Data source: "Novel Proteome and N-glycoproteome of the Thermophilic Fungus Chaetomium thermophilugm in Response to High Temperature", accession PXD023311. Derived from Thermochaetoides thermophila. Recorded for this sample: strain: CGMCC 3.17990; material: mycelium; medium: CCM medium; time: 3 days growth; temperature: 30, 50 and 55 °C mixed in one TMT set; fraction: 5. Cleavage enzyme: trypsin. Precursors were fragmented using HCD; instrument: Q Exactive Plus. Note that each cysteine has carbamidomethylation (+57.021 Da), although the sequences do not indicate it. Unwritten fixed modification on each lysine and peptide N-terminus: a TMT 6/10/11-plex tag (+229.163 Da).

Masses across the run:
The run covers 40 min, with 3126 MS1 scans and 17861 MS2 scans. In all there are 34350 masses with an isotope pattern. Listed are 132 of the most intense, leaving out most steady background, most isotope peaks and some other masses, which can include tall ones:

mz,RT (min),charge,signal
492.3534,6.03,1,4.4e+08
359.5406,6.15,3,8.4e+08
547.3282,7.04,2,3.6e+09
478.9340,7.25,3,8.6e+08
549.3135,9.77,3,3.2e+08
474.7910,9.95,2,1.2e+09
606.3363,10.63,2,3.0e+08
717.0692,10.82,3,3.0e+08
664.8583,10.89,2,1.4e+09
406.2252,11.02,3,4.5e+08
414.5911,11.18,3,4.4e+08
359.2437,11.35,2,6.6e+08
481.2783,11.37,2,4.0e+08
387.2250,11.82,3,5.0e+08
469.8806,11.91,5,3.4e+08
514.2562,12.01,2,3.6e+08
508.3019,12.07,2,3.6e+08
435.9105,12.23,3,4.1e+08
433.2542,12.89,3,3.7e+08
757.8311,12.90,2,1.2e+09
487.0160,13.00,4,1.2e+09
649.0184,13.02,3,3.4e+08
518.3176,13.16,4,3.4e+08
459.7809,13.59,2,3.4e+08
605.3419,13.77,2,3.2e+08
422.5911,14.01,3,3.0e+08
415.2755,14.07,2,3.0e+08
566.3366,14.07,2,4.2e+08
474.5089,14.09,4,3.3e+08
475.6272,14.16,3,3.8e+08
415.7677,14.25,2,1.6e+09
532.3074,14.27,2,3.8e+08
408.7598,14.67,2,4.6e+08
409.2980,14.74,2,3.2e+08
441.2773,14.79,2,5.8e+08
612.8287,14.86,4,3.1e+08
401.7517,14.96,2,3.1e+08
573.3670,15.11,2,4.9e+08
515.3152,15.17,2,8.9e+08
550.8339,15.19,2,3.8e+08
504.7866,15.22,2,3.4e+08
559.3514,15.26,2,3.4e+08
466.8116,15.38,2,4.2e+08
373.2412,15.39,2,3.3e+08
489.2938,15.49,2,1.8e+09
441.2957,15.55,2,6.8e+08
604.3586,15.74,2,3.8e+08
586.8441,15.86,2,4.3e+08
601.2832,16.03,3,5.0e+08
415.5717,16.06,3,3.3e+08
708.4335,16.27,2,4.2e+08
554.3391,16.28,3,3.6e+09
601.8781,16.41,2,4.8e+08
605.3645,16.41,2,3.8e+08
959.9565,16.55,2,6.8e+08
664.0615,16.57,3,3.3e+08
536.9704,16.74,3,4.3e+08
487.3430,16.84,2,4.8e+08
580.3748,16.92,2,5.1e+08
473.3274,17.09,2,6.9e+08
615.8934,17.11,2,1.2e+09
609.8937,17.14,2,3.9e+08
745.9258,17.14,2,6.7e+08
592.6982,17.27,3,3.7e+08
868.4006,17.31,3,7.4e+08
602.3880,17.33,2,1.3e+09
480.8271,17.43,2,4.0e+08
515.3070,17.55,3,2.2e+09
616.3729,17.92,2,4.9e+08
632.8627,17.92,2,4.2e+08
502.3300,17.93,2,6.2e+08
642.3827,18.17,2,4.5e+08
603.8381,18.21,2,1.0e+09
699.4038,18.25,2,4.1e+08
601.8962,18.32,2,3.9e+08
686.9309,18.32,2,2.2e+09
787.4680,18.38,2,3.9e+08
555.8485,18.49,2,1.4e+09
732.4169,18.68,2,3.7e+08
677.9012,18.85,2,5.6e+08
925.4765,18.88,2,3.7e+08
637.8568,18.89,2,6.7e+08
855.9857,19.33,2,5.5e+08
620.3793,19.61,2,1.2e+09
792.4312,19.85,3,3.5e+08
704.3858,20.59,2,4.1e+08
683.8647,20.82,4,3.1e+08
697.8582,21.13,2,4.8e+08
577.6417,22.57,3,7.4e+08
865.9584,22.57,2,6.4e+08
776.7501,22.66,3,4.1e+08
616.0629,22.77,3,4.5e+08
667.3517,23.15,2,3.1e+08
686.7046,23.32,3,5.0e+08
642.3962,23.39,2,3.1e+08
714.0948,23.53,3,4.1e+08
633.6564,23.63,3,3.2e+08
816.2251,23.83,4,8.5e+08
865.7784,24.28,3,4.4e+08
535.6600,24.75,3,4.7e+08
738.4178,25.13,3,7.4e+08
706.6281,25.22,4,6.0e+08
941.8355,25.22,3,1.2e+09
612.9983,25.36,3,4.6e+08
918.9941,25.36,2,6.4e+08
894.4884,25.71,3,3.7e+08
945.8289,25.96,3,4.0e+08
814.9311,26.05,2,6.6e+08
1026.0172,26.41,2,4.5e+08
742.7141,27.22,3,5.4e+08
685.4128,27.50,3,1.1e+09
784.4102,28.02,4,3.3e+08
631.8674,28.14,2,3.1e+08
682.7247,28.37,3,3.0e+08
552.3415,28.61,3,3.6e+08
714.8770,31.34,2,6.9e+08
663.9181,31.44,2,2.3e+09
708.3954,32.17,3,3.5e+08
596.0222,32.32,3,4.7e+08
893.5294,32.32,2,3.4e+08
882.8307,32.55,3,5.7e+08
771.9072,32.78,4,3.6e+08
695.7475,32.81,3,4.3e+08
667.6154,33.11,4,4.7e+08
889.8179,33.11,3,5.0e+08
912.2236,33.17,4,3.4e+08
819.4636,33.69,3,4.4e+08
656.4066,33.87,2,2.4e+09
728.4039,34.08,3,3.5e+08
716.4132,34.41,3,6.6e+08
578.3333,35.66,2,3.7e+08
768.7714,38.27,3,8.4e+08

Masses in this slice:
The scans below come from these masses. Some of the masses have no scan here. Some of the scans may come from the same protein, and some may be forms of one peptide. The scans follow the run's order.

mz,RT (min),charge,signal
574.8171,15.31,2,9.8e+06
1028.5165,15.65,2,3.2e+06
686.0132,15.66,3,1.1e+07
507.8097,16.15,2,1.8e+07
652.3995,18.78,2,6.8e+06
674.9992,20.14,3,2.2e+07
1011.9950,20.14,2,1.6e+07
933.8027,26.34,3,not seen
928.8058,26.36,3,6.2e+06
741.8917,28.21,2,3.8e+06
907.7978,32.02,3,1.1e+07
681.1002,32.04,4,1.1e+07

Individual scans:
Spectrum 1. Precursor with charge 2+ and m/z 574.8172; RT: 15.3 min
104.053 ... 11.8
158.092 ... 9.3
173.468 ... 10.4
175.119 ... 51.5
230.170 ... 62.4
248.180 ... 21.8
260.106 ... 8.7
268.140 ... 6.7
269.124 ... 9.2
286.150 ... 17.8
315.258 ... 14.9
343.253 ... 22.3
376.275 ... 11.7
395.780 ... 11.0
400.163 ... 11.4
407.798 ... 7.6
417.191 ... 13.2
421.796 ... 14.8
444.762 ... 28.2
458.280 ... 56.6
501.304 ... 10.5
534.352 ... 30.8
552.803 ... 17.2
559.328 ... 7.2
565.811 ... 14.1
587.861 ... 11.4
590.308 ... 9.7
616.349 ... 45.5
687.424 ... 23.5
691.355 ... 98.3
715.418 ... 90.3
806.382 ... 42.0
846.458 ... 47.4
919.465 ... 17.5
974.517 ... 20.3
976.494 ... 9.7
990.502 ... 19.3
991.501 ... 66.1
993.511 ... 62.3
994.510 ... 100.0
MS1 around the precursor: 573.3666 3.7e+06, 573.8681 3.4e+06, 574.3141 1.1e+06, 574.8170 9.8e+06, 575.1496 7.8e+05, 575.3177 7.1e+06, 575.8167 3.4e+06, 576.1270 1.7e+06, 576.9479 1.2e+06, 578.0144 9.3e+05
Putative IDs: {"IDTGVMQR": "99%"}
From: cAMP-dependent protein kinase regulatory subunit (CTHT_0052350, G0SDM9, Chaetomium thermophilum)
Ion assignments:
104.053 ... 11.8 "imm(M)"
158.092 ... 9.3 "y1-NH3"
173.468 ... 10.4 "?"
175.119 ... 51.5 "y1"
230.170 ... 62.4 "tag ion"
248.180 ... 21.8 "?"
260.106 ... 8.7 "internal MQ"
268.140 ... 6.7 "?"
269.124 ... 9.2 "?"
286.150 ... 17.8 "y2-NH3"
315.258 ... 14.9 "a1"
343.253 ... 22.3 "b1"
376.275 ... 11.7 "?"
395.780 ... 11.0 "?"
400.163 ... 11.4 "?"
407.798 ... 7.6 "?"
417.191 ... 13.2 "y3-NH3"
421.796 ... 14.8 "?"
444.762 ... 28.2 "?"
458.280 ... 56.6 "b2"
501.304 ... 10.5 "?"
534.352 ... 30.8 "?"
552.803 ... 17.2 "?"
559.328 ... 7.2 "b3"
565.811 ... 14.1 "precursor-H2O^2+"
587.861 ... 11.4 "?"
590.308 ... 9.7 "y5"
616.349 ... 45.5 "b4"
687.424 ... 23.5 "a5"
691.355 ... 98.3 "y6"
715.418 ... 90.3 "b5"
806.382 ... 42.0 "y7"
846.458 ... 47.4 "b6"
919.465 ... 17.5 "?"
974.517 ... 20.3 "b7"
976.494 ... 9.7 "?"
990.502 ... 19.3 "?"
991.501 ... 66.1 "?"
993.511 ... 62.3 "?"
994.510 ... 100.0 "?"

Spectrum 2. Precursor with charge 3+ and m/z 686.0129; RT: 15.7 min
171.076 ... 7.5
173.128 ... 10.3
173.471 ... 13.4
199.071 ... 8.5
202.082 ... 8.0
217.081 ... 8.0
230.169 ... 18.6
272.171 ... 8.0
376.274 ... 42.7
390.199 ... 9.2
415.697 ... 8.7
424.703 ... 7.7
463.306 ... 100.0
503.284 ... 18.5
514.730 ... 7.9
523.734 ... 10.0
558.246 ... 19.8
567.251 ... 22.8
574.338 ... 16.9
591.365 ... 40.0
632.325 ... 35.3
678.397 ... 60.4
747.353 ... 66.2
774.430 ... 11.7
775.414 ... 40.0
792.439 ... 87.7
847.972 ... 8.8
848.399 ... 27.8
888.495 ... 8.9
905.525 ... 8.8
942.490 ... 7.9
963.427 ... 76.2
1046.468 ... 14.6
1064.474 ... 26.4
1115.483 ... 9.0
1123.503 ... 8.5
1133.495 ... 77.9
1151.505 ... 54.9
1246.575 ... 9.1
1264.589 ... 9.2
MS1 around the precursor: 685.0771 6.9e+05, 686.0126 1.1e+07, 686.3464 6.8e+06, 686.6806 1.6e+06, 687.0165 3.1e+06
Putative IDs: {"CLEDTDTSINSQSK": "99%"}
From: t-SNARE coiled-coil homology domain-containing protein (CTHT_0048070, G0SAW9, Chaetomium thermophilum)
Ion assignments:
171.076 ... 7.5 "?"
173.128 ... 10.3 "?"
173.471 ... 13.4 "?"
199.071 ... 8.5 "internal DT-H2O"
202.082 ... 8.0 "internal NS"
217.081 ... 8.0 "internal DT"
230.169 ... 18.6 "tag ion"
272.171 ... 8.0 "?"
376.274 ... 42.7 "y1"
390.199 ... 9.2 "b1"
415.697 ... 8.7 "?"
424.703 ... 7.7 "?"
463.306 ... 100.0 "y2"
503.284 ... 18.5 "b2"
514.730 ... 7.9 "?"
523.734 ... 10.0 "?"
558.246 ... 19.8 "?"
567.251 ... 22.8 "?"
574.338 ... 16.9 "y3-NH3"
591.365 ... 40.0 "y3"
632.325 ... 35.3 "b3"
678.397 ... 60.4 "y4"
747.353 ... 66.2 "b4"
774.430 ... 11.7 "y5-H2O"
775.414 ... 40.0 "y5-NH3"
792.439 ... 87.7 "y5"
847.972 ... 8.8 "?"
848.399 ... 27.8 "b5"
888.495 ... 8.9 "y6-NH3"
905.525 ... 8.8 "y6"
942.490 ... 7.9 "?"
963.427 ... 76.2 "b6"
1046.468 ... 14.6 "b7-H2O"
1064.474 ... 26.4 "b7"
1115.483 ... 9.0 "?"
1123.503 ... 8.5 "a8"
1133.495 ... 77.9 "b8-H2O"
1151.505 ... 54.9 "b8"
1246.575 ... 9.1 "b9-H2O"
1264.589 ... 9.2 "b9"

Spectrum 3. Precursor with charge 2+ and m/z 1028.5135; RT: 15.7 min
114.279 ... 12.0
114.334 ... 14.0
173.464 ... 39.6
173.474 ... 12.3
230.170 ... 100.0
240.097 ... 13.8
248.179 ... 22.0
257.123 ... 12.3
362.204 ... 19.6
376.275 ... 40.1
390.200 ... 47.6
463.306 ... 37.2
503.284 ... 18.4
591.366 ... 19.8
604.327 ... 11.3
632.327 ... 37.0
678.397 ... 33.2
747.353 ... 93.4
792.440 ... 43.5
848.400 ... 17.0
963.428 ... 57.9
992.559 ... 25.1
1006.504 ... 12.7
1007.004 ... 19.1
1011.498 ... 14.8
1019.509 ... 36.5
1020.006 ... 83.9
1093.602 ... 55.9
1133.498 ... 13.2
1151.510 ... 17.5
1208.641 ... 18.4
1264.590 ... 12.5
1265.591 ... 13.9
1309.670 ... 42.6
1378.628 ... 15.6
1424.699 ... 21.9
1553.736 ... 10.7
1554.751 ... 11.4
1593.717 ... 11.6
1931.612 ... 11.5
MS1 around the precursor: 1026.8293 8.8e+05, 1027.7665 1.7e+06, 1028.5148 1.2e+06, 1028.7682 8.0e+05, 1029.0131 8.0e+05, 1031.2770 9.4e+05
Same neutral mass as scan 2, in a different charge state and at about the same time. The peaks in common include that scan's b6, b8, b9, y1, y2, y3, y4 and y5.
Putative IDs: {"CLEDTDTSINSQSK": "99%"}
From: t-SNARE coiled-coil homology domain-containing protein (CTHT_0048070, G0SAW9, Chaetomium thermophilum)
Ion assignments:
114.279 ... 12.0 "?"
114.334 ... 14.0 "?"
173.464 ... 39.6 "?"
173.474 ... 12.3 "?"
230.170 ... 100.0 "tag ion"
240.097 ... 13.8 "?"
248.179 ... 22.0 "?"
257.123 ... 12.3 "?"
362.204 ... 19.6 "a1"
376.275 ... 40.1 "y1"
390.200 ... 47.6 "b1"
463.306 ... 37.2 "y2"
503.284 ... 18.4 "b2"
591.366 ... 19.8 "y3"
604.327 ... 11.3 "a3"
632.327 ... 37.0 "b3"
678.397 ... 33.2 "y4"
747.353 ... 93.4 "b4"
792.440 ... 43.5 "y5"
848.400 ... 17.0 "b5"
963.428 ... 57.9 "b6"
992.559 ... 25.1 "y7"
1006.504 ... 12.7 "?"
1007.004 ... 19.1 "?"
1011.498 ... 14.8 "?"
1019.509 ... 36.5 "precursor-H2O^2+"
1020.006 ... 83.9 "precursor-NH3^2+"
1093.602 ... 55.9 "y8"
1133.498 ... 13.2 "b8-H2O"
1151.510 ... 17.5 "b8"
1208.641 ... 18.4 "y9"
1264.590 ... 12.5 "b9"
1265.591 ... 13.9 "b9 isotope"
1309.670 ... 42.6 "y10"
1378.628 ... 15.6 "b10"
1424.699 ... 21.9 "y11"
1553.736 ... 10.7 "y12"
1554.751 ... 11.4 "y12 isotope"
1593.717 ... 11.6 "b12"
1931.612 ... 11.5 "?"

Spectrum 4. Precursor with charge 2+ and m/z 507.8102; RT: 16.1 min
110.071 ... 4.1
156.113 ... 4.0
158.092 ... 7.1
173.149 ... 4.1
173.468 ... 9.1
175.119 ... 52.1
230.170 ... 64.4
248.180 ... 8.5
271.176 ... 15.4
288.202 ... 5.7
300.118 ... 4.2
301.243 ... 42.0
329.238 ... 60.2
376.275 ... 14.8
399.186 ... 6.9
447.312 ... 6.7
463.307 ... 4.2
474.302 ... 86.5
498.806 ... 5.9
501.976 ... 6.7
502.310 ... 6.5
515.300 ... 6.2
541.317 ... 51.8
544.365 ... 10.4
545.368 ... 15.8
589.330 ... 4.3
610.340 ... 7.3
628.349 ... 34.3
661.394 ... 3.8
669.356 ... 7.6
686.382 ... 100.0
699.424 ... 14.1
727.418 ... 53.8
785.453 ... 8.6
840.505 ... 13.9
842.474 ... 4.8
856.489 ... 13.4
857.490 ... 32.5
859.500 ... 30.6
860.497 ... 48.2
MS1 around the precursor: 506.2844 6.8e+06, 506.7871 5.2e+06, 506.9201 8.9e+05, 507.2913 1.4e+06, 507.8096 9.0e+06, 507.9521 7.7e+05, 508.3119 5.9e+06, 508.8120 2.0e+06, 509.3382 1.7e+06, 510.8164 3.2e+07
Putative IDs: {"VPDSVIR": "99%"}
From: Translocation protein (Sec66)-like protein (CTHT_0009430, G0S0B5, Chaetomium thermophilum)
Ion assignments:
110.071 ... 4.1 "?"
156.113 ... 4.0 "?"
158.092 ... 7.1 "y1-NH3"
173.149 ... 4.1 "?"
173.468 ... 9.1 "?"
175.119 ... 52.1 "y1"
230.170 ... 64.4 "tag ion"
248.180 ... 8.5 "?"
271.176 ... 15.4 "y2-NH3"
288.202 ... 5.7 "y2"
300.118 ... 4.2 "internal PDS"
301.243 ... 42.0 "a1"
329.238 ... 60.2 "b1"
376.275 ... 14.8 "?"
399.186 ... 6.9 "internal PDSV"
447.312 ... 6.7 "?"
463.307 ... 4.2 "?"
474.302 ... 86.5 "y4"
498.806 ... 5.9 "precursor-H2O^2+"
501.976 ... 6.7 "?"
502.310 ... 6.5 "?"
515.300 ... 6.2 "?"
541.317 ... 51.8 "b3"
544.365 ... 10.4 "?"
545.368 ... 15.8 "?"
589.330 ... 4.3 "y5"
610.340 ... 7.3 "b4-H2O"
628.349 ... 34.3 "b4"
661.394 ... 3.8 "?"
669.356 ... 7.6 "y6-NH3"
686.382 ... 100.0 "y6"
699.424 ... 14.1 "a5"
727.418 ... 53.8 "b5"
785.453 ... 8.6 "?"
840.505 ... 13.9 "b6"
842.474 ... 4.8 "?"
856.489 ... 13.4 "?"
857.490 ... 32.5 "?"
859.500 ... 30.6 "?"
860.497 ... 48.2 "?"

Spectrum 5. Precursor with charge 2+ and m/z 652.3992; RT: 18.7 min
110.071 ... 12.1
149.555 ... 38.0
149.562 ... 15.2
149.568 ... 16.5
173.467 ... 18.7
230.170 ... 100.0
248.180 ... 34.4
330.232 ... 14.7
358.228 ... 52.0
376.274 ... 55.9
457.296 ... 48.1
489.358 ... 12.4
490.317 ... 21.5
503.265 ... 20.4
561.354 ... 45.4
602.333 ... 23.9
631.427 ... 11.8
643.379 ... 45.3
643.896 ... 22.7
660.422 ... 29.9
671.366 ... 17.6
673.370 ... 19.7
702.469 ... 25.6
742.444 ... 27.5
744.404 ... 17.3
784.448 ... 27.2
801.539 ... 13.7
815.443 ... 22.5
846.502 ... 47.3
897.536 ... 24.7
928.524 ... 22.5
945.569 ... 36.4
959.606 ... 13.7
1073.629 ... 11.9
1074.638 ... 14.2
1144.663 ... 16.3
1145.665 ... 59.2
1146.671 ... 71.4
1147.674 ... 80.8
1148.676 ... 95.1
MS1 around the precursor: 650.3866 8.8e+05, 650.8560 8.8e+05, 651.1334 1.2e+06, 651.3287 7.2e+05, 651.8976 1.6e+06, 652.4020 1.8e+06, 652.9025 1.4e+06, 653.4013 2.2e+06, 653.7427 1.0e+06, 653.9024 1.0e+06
Putative IDs: {"DSAVAAALK": "95%"}
From: ATP-dependent DNA helicase II subunit 1 (CTHT_0032510, G0S575, Chaetomium thermophilum)
Ion assignments:
110.071 ... 12.1 "?"
149.555 ... 38.0 "?"
149.562 ... 15.2 "?"
149.568 ... 16.5 "?"
173.467 ... 18.7 "?"
230.170 ... 100.0 "tag ion"
248.180 ... 34.4 "?"
330.232 ... 14.7 "?"
358.228 ... 52.0 "?"
376.274 ... 55.9 "y1"
457.296 ... 48.1 "?"
489.358 ... 12.4 "y2"
490.317 ... 21.5 "?"
503.265 ... 20.4 "b3"
561.354 ... 45.4 "?"
602.333 ... 23.9 "b4"
631.427 ... 11.8 "y4"
643.379 ... 45.3 "?"
643.896 ... 22.7 "?"
660.422 ... 29.9 "?"
671.366 ... 17.6 "?"
673.370 ... 19.7 "b5"
702.469 ... 25.6 "y5"
742.444 ... 27.5 "?"
744.404 ... 17.3 "b6"
784.448 ... 27.2 "?"
801.539 ... 13.7 "y6"
815.443 ... 22.5 "b7"
846.502 ... 47.3 "?"
897.536 ... 24.7 "?"
928.524 ... 22.5 "b8"
945.569 ... 36.4 "?"
959.606 ... 13.7 "y8"
1073.629 ... 11.9 "?"
1074.638 ... 14.2 "?"
1144.663 ... 16.3 "?"
1145.665 ... 59.2 "?"
1146.671 ... 71.4 "?"
1147.674 ... 80.8 "?"
1148.676 ... 95.1 "?"
Probably mixed in: QVWVANK, charge 2, m/z 651.90; its peaks: b2 457.296, y2 490.317, y3 561.354, y4 660.422, b4 742.444, y5 846.502, y6 945.569

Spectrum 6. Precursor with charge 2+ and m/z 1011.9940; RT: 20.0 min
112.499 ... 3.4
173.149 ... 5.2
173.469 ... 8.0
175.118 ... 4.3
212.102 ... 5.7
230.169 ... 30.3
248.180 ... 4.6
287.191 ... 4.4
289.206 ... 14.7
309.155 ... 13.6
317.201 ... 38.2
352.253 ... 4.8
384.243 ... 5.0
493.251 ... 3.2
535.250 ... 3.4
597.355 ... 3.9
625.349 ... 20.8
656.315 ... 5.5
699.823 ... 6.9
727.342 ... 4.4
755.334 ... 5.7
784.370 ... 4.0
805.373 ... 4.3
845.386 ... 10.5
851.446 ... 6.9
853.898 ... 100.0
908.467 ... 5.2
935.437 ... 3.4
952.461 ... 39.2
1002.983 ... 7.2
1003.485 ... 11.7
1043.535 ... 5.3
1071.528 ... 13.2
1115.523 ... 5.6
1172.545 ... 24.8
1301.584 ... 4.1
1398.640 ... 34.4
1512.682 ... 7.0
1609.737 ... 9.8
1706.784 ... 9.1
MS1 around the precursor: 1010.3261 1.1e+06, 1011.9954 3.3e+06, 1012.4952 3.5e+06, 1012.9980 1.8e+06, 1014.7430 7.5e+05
Putative IDs: {"SPPNPEGYPAQYNFGR": "99%"}
From: cAMP-dependent protein kinase regulatory subunit (CTHT_0052350, G0SDM9, Chaetomium thermophilum)
Ion assignments:
112.499 ... 3.4 "?"
173.149 ... 5.2 "?"
173.469 ... 8.0 "?"
175.118 ... 4.3 "y1"
212.102 ... 5.7 "internal PN"
230.169 ... 30.3 "tag ion"
248.180 ... 4.6 "?"
287.191 ... 4.4 "?"
289.206 ... 14.7 "a1"
309.155 ... 13.6 "internal PPN"
317.201 ... 38.2 "b1"
352.253 ... 4.8 "?"
384.243 ... 5.0 "?"
493.251 ... 3.2 "y4"
535.250 ... 3.4 "internal PPNPE"
597.355 ... 3.9 "a4"
625.349 ... 20.8 "b4"
656.315 ... 5.5 "y5"
699.823 ... 6.9 "y12^2+"
727.342 ... 4.4 "?"
755.334 ... 5.7 "?"
784.370 ... 4.0 "y6"
805.373 ... 4.3 "y14^2+"
845.386 ... 10.5 "y15-NH3^2+"
851.446 ... 6.9 "b6"
853.898 ... 100.0 "y15^2+"
908.467 ... 5.2 "b7"
935.437 ... 3.4 "y8-NH3"
952.461 ... 39.2 "y8"
1002.983 ... 7.2 "precursor-H2O^2+"
1003.485 ... 11.7 "precursor-NH3^2+"
1043.535 ... 5.3 "a8"
1071.528 ... 13.2 "b8"
1115.523 ... 5.6 "y9"
1172.545 ... 24.8 "y10"
1301.584 ... 4.1 "y11"
1398.640 ... 34.4 "y12"
1512.682 ... 7.0 "y13"
1609.737 ... 9.8 "y14"
1706.784 ... 9.1 "y15"

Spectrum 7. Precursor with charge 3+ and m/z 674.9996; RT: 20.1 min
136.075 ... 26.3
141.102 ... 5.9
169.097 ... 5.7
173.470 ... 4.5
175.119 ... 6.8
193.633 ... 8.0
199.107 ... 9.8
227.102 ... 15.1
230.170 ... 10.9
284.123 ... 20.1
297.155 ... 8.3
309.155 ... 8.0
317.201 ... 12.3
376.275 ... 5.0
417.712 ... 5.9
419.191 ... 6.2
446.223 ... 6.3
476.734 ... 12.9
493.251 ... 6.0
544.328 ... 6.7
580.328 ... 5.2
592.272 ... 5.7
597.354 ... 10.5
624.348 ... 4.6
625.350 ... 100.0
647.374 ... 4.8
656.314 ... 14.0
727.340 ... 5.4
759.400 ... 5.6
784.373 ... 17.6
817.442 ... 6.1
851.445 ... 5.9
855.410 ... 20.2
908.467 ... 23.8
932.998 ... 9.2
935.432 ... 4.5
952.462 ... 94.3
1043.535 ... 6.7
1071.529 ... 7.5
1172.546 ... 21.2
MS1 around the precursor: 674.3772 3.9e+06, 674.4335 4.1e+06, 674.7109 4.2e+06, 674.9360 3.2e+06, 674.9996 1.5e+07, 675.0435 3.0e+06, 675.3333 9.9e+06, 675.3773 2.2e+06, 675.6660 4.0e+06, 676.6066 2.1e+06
The same neutral mass as scan 6, in a different charge state and at about the same time. Recurring here: scan 6's b7, b8, y1, y4, y5, y6, y8 and y10.
Putative IDs: {"SPPNPEGYPAQYNFGR": "99%"}
From: cAMP-dependent protein kinase regulatory subunit (CTHT_0052350, G0SDM9, Chaetomium thermophilum)
Ion assignments:
136.075 ... 26.3 "imm(Y)"
141.102 ... 5.9 "internal PA-CO"
169.097 ... 5.7 "internal PA"
173.470 ... 4.5 "?"
175.119 ... 6.8 "y1"
193.633 ... 8.0 "?"
199.107 ... 9.8 "internal PE-CO"
227.102 ... 15.1 "internal PE"
230.170 ... 10.9 "tag ion"
284.123 ... 20.1 "internal PEG"
297.155 ... 8.3 "internal PAQ"
309.155 ... 8.0 "internal PPN"
317.201 ... 12.3 "b1"
376.275 ... 5.0 "?"
417.712 ... 5.9 "?"
419.191 ... 6.2 "?"
446.223 ... 6.3 "?"
476.734 ... 12.9 "y8^2+"
493.251 ... 6.0 "y4"
544.328 ... 6.7 "?"
580.328 ... 5.2 "?"
592.272 ... 5.7 "internal PPNPEG"
597.354 ... 10.5 "a4"
624.348 ... 4.6 "?"
625.350 ... 100.0 "b4"
647.374 ... 4.8 "?"
656.314 ... 14.0 "y5"
727.340 ... 5.4 "?"
759.400 ... 5.6 "?"
784.373 ... 17.6 "y6"
817.442 ... 6.1 "?"
851.445 ... 5.9 "b6"
855.410 ... 20.2 "y7"
908.467 ... 23.8 "b7"
932.998 ... 9.2 "?"
935.432 ... 4.5 "y8-NH3"
952.462 ... 94.3 "y8"
1043.535 ... 6.7 "a8"
1071.529 ... 7.5 "b8"
1172.546 ... 21.2 "y10"

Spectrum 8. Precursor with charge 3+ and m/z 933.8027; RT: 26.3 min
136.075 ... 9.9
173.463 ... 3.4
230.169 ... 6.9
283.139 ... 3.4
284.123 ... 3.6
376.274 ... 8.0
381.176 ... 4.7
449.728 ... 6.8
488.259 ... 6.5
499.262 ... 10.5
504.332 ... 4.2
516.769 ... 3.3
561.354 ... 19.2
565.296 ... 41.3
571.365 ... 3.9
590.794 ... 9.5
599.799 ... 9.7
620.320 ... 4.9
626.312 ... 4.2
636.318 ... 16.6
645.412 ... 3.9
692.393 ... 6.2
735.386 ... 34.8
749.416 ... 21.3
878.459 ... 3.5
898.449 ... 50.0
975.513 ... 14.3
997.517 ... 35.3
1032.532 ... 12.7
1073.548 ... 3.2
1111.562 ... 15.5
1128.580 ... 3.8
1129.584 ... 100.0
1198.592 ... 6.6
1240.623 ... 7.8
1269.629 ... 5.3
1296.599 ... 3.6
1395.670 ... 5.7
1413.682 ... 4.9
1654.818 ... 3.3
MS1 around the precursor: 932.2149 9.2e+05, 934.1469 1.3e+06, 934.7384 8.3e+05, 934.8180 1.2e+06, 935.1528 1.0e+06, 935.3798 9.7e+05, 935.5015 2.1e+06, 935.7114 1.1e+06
Putative IDs: {"GSFDVYVNSAGSLQP[Oxidation]GPEGMGQK": "99%"}
From: cAMP-dependent protein kinase regulatory subunit (CTHT_0052350, G0SDM9, Chaetomium thermophilum)
Ion assignments:
136.075 ... 9.9 "imm(Y)"
173.463 ... 3.4 "?"
230.169 ... 6.9 "tag ion"
283.139 ... 3.4 "?"
284.123 ... 3.6 "internal GPE"
376.274 ... 8.0 "y1"
381.176 ... 4.7 "?"
449.728 ... 6.8 "?"
488.259 ... 6.5 "y7^2+"
499.262 ... 10.5 "?"
504.332 ... 4.2 "y2"
516.769 ... 3.3 "y8^2+"
561.354 ... 19.2 "y3"
565.296 ... 41.3 "?"
571.365 ... 3.9 "?"
590.794 ... 9.5 "?"
599.799 ... 9.7 "?"
620.320 ... 4.9 "?"
626.312 ... 4.2 "?"
636.318 ... 16.6 "b4"
645.412 ... 3.9 "?"
692.393 ... 6.2 "y4"
735.386 ... 34.8 "b5"
749.416 ... 21.3 "y5"
878.459 ... 3.5 "y6"
898.449 ... 50.0 "b6"
975.513 ... 14.3 "y7"
997.517 ... 35.3 "b7"
1032.532 ... 12.7 "y8"
1073.548 ... 3.2 "y19-H2O^2+"
1111.562 ... 15.5 "b8"
1128.580 ... 3.8 "?"
1129.584 ... 100.0 "?"
1198.592 ... 6.6 "b9"
1240.623 ... 7.8 "?"
1269.629 ... 5.3 "b10"
1296.599 ... 3.6 "?"
1395.670 ... 5.7 "b12-H2O"
1413.682 ... 4.9 "b12"
1654.818 ... 3.3 "b14"

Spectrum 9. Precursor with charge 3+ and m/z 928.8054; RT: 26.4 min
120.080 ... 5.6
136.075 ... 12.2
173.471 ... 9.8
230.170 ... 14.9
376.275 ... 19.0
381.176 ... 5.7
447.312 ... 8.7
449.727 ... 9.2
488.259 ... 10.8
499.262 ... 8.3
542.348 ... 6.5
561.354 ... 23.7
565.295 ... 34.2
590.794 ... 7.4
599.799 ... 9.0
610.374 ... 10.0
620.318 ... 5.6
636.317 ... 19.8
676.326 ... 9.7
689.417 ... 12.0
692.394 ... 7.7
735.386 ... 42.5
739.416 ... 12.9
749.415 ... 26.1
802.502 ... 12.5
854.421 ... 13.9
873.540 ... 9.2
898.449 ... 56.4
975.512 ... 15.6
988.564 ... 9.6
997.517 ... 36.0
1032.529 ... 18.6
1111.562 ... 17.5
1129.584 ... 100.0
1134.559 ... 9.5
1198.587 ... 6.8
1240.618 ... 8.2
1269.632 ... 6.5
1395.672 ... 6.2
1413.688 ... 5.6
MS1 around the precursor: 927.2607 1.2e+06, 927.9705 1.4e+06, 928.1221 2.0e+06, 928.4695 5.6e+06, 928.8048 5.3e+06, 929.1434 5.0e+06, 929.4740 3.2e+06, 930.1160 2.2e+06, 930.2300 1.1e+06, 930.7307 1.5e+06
Putative IDs: {"GSFDVYVNSAGSLQPGPEGMGQK with an M+1 precursor": "98%"}
From: cAMP-dependent protein kinase regulatory subunit (CTHT_0052350, G0SDM9, Chaetomium thermophilum)
Ion assignments:
120.080 ... 5.6 "imm(F)"
136.075 ... 12.2 "imm(Y)"
173.471 ... 9.8 "?"
230.170 ... 14.9 "tag ion"
376.275 ... 19.0 "y1"
381.176 ... 5.7 "internal PGPE"
447.312 ... 8.7 "?"
449.727 ... 9.2 "?"
488.259 ... 10.8 "y7^2+"
499.262 ... 8.3 "?"
542.348 ... 6.5 "?"
561.354 ... 23.7 "y3"
565.295 ... 34.2 "y9^2+"
590.794 ... 7.4 "?"
599.799 ... 9.0 "?"
610.374 ... 10.0 "?"
620.318 ... 5.6 "y10-H2O^2+"
636.317 ... 19.8 "b4"
676.326 ... 9.7 "?"
689.417 ... 12.0 "?"
692.394 ... 7.7 "y4"
735.386 ... 42.5 "b5"
739.416 ... 12.9 "?"
749.415 ... 26.1 "y5"
802.502 ... 12.5 "?"
854.421 ... 13.9 "?"
873.540 ... 9.2 "?"
898.449 ... 56.4 "b6"
975.512 ... 15.6 "y7"
988.564 ... 9.6 "?"
997.517 ... 36.0 "b7"
1032.529 ... 18.6 "y8"
1111.562 ... 17.5 "b8"
1129.584 ... 100.0 "y9"
1134.559 ... 9.5 "?"
1198.587 ... 6.8 "b9"
1240.618 ... 8.2 "y10-NH3"
1269.632 ... 6.5 "b10"
1395.672 ... 6.2 "b12-H2O"
1413.688 ... 5.6 "b12"

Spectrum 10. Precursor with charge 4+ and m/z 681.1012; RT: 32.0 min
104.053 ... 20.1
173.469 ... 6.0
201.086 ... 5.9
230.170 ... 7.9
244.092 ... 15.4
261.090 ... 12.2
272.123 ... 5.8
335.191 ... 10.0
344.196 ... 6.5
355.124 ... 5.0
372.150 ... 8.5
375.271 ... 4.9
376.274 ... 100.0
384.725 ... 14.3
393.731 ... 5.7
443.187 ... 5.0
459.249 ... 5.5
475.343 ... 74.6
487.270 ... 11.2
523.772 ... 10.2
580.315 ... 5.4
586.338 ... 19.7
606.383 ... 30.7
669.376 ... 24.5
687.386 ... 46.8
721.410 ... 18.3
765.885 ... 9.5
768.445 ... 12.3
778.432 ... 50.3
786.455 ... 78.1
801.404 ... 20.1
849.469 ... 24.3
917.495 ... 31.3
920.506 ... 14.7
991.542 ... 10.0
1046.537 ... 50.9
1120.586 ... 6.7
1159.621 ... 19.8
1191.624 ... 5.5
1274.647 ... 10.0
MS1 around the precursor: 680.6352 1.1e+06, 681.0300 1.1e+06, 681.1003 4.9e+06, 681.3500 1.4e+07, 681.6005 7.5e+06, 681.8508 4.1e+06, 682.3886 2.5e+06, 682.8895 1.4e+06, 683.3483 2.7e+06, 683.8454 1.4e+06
Putative IDs: {"QEVTVMEIDQQAEAAAGDMVK": "99%"}
From: t-SNARE coiled-coil homology domain-containing protein (CTHT_0048070, G0SAW9, Chaetomium thermophilum)
Ion assignments:
104.053 ... 20.1 "imm(M)"
173.469 ... 6.0 "?"
201.086 ... 5.9 "internal AE"
230.170 ... 7.9 "tag ion"
244.092 ... 15.4 "internal DQ"
261.090 ... 12.2 "internal ME"
272.123 ... 5.8 "internal AEA"
335.191 ... 10.0 "?"
344.196 ... 6.5 "?"
355.124 ... 5.0 "?"
372.150 ... 8.5 "internal DQQ"
375.271 ... 4.9 "?"
376.274 ... 100.0 "y1"
384.725 ... 14.3 "?"
393.731 ... 5.7 "?"
443.187 ... 5.0 "internal DQQA"
459.249 ... 5.5 "?"
475.343 ... 74.6 "y2"
487.270 ... 11.2 "b2"
523.772 ... 10.2 "?"
580.315 ... 5.4 "?"
586.338 ... 19.7 "b3"
606.383 ... 30.7 "y3"
669.376 ... 24.5 "b4-H2O"
687.386 ... 46.8 "b4"
721.410 ... 18.3 "y4"
765.885 ... 9.5 "?"
768.445 ... 12.3 "b5-H2O"
778.432 ... 50.3 "y5"
786.455 ... 78.1 "b5"
801.404 ... 20.1 "?"
849.469 ... 24.3 "y6"
917.495 ... 31.3 "b6"
920.506 ... 14.7 "y7"
991.542 ... 10.0 "y8"
1046.537 ... 50.9 "b7"
1120.586 ... 6.7 "y9"
1159.621 ... 19.8 "b8"
1191.624 ... 5.5 "y10"
1274.647 ... 10.0 "b9"

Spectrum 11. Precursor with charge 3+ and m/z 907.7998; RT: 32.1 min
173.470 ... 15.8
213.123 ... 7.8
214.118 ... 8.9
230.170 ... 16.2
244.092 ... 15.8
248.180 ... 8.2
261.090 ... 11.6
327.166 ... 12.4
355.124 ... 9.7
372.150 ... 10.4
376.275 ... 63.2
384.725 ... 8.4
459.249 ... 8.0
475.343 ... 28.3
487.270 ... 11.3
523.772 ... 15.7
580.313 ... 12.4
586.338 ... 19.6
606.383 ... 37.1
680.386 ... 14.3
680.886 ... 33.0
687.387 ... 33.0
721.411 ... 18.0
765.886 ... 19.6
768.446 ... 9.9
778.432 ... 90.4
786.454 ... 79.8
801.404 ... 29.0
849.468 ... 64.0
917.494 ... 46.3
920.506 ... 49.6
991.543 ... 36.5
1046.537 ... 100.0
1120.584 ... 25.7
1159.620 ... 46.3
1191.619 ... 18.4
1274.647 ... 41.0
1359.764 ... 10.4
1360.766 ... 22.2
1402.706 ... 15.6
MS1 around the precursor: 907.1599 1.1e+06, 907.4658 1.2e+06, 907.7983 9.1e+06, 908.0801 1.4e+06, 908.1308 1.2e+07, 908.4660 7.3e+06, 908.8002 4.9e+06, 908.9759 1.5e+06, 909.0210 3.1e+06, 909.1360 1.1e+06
The same neutral mass as scan 10, at another charge and at about the same time. The peaks in common include that scan's y3, y4, y5, y6, y7, y8, y9 and y10.
Putative IDs: {"QEVTVMEIDQQAEAAAGDMVK": "99%"}
From: t-SNARE coiled-coil homology domain-containing protein (CTHT_0048070, G0SAW9, Chaetomium thermophilum)
Ion assignments:
173.470 ... 15.8 "?"
213.123 ... 7.8 "?"
214.118 ... 8.9 "internal AAA"
230.170 ... 16.2 "tag ion"
244.092 ... 15.8 "internal DQ"
248.180 ... 8.2 "?"
261.090 ... 11.6 "internal ME"
327.166 ... 12.4 "?"
355.124 ... 9.7 "?"
372.150 ... 10.4 "internal DQQ"
376.275 ... 63.2 "y1"
384.725 ... 8.4 "?"
459.249 ... 8.0 "?"
475.343 ... 28.3 "y2"
487.270 ... 11.3 "b2"
523.772 ... 15.7 "?"
580.313 ... 12.4 "?"
586.338 ... 19.6 "b3"
606.383 ... 37.1 "y3"
680.386 ... 14.3 "?"
680.886 ... 33.0 "?"
687.387 ... 33.0 "b4"
721.411 ... 18.0 "y4"
765.886 ... 19.6 "?"
768.446 ... 9.9 "b5-H2O"
778.432 ... 90.4 "y5"
786.454 ... 79.8 "b5"
801.404 ... 29.0 "?"
849.468 ... 64.0 "y6"
917.494 ... 46.3 "b6"
920.506 ... 49.6 "y7"
991.543 ... 36.5 "y8"
1046.537 ... 100.0 "b7"
1120.584 ... 25.7 "y9"
1159.620 ... 46.3 "b8"
1191.619 ... 18.4 "y10"
1274.647 ... 41.0 "b9"
1359.764 ... 10.4 "?"
1360.766 ... 22.2 "?"
1402.706 ... 15.6 "b10"

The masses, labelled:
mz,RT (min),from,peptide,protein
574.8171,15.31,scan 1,IDTGVMQR,cAMP-dependent protein kinase regulatory subunit (G0SDM9)
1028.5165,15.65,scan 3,CLEDTDTSINSQSK,t-SNARE coiled-coil homology domain-containing protein (G0SAW9)
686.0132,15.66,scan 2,CLEDTDTSINSQSK,t-SNARE coiled-coil homology domain-containing protein (G0SAW9)
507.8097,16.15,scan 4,VPDSVIR,Translocation protein (Sec66)-like protein (G0S0B5)
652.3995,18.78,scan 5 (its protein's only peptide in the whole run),DSAVAAALK,ATP-dependent DNA helicase II subunit 1 (G0S575) (rests on one peptide)
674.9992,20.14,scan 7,SPPNPEGYPAQYNFGR,cAMP-dependent protein kinase regulatory subunit (G0SDM9)
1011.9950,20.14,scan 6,SPPNPEGYPAQYNFGR,cAMP-dependent protein kinase regulatory subunit (G0SDM9)
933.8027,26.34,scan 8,GSFDVYVNSAGSLQP[Oxidation]GPEGMGQK,cAMP-dependent protein kinase regulatory subunit (G0SDM9)
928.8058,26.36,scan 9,GSFDVYVNSAGSLQPGPEGMGQK with an M+1 precursor,cAMP-dependent protein kinase regulatory subunit (G0SDM9)
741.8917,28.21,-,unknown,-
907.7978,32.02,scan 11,QEVTVMEIDQQAEAAAGDMVK,t-SNARE coiled-coil homology domain-containing protein (G0SAW9)
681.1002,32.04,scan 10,QEVTVMEIDQQAEAAAGDMVK,t-SNARE coiled-coil homology domain-containing protein (G0SAW9)

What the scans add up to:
- Scans 1, 6, 7, 8 and 9: 3 peptides of cAMP-dependent protein kinase regulatory subunit (CTHT_0052350, G0SDM9, Chaetomium thermophilum). These scans cover residues 22-29, 74-89 and 176-198 of its 392 residues.
- Scans 2, 3, 10 and 11: 2 peptides of t-SNARE coiled-coil homology domain-containing protein (CTHT_0048070, G0SAW9, Chaetomium thermophilum). These scans cover residues 102-115 and 259-279 of its 470 residues.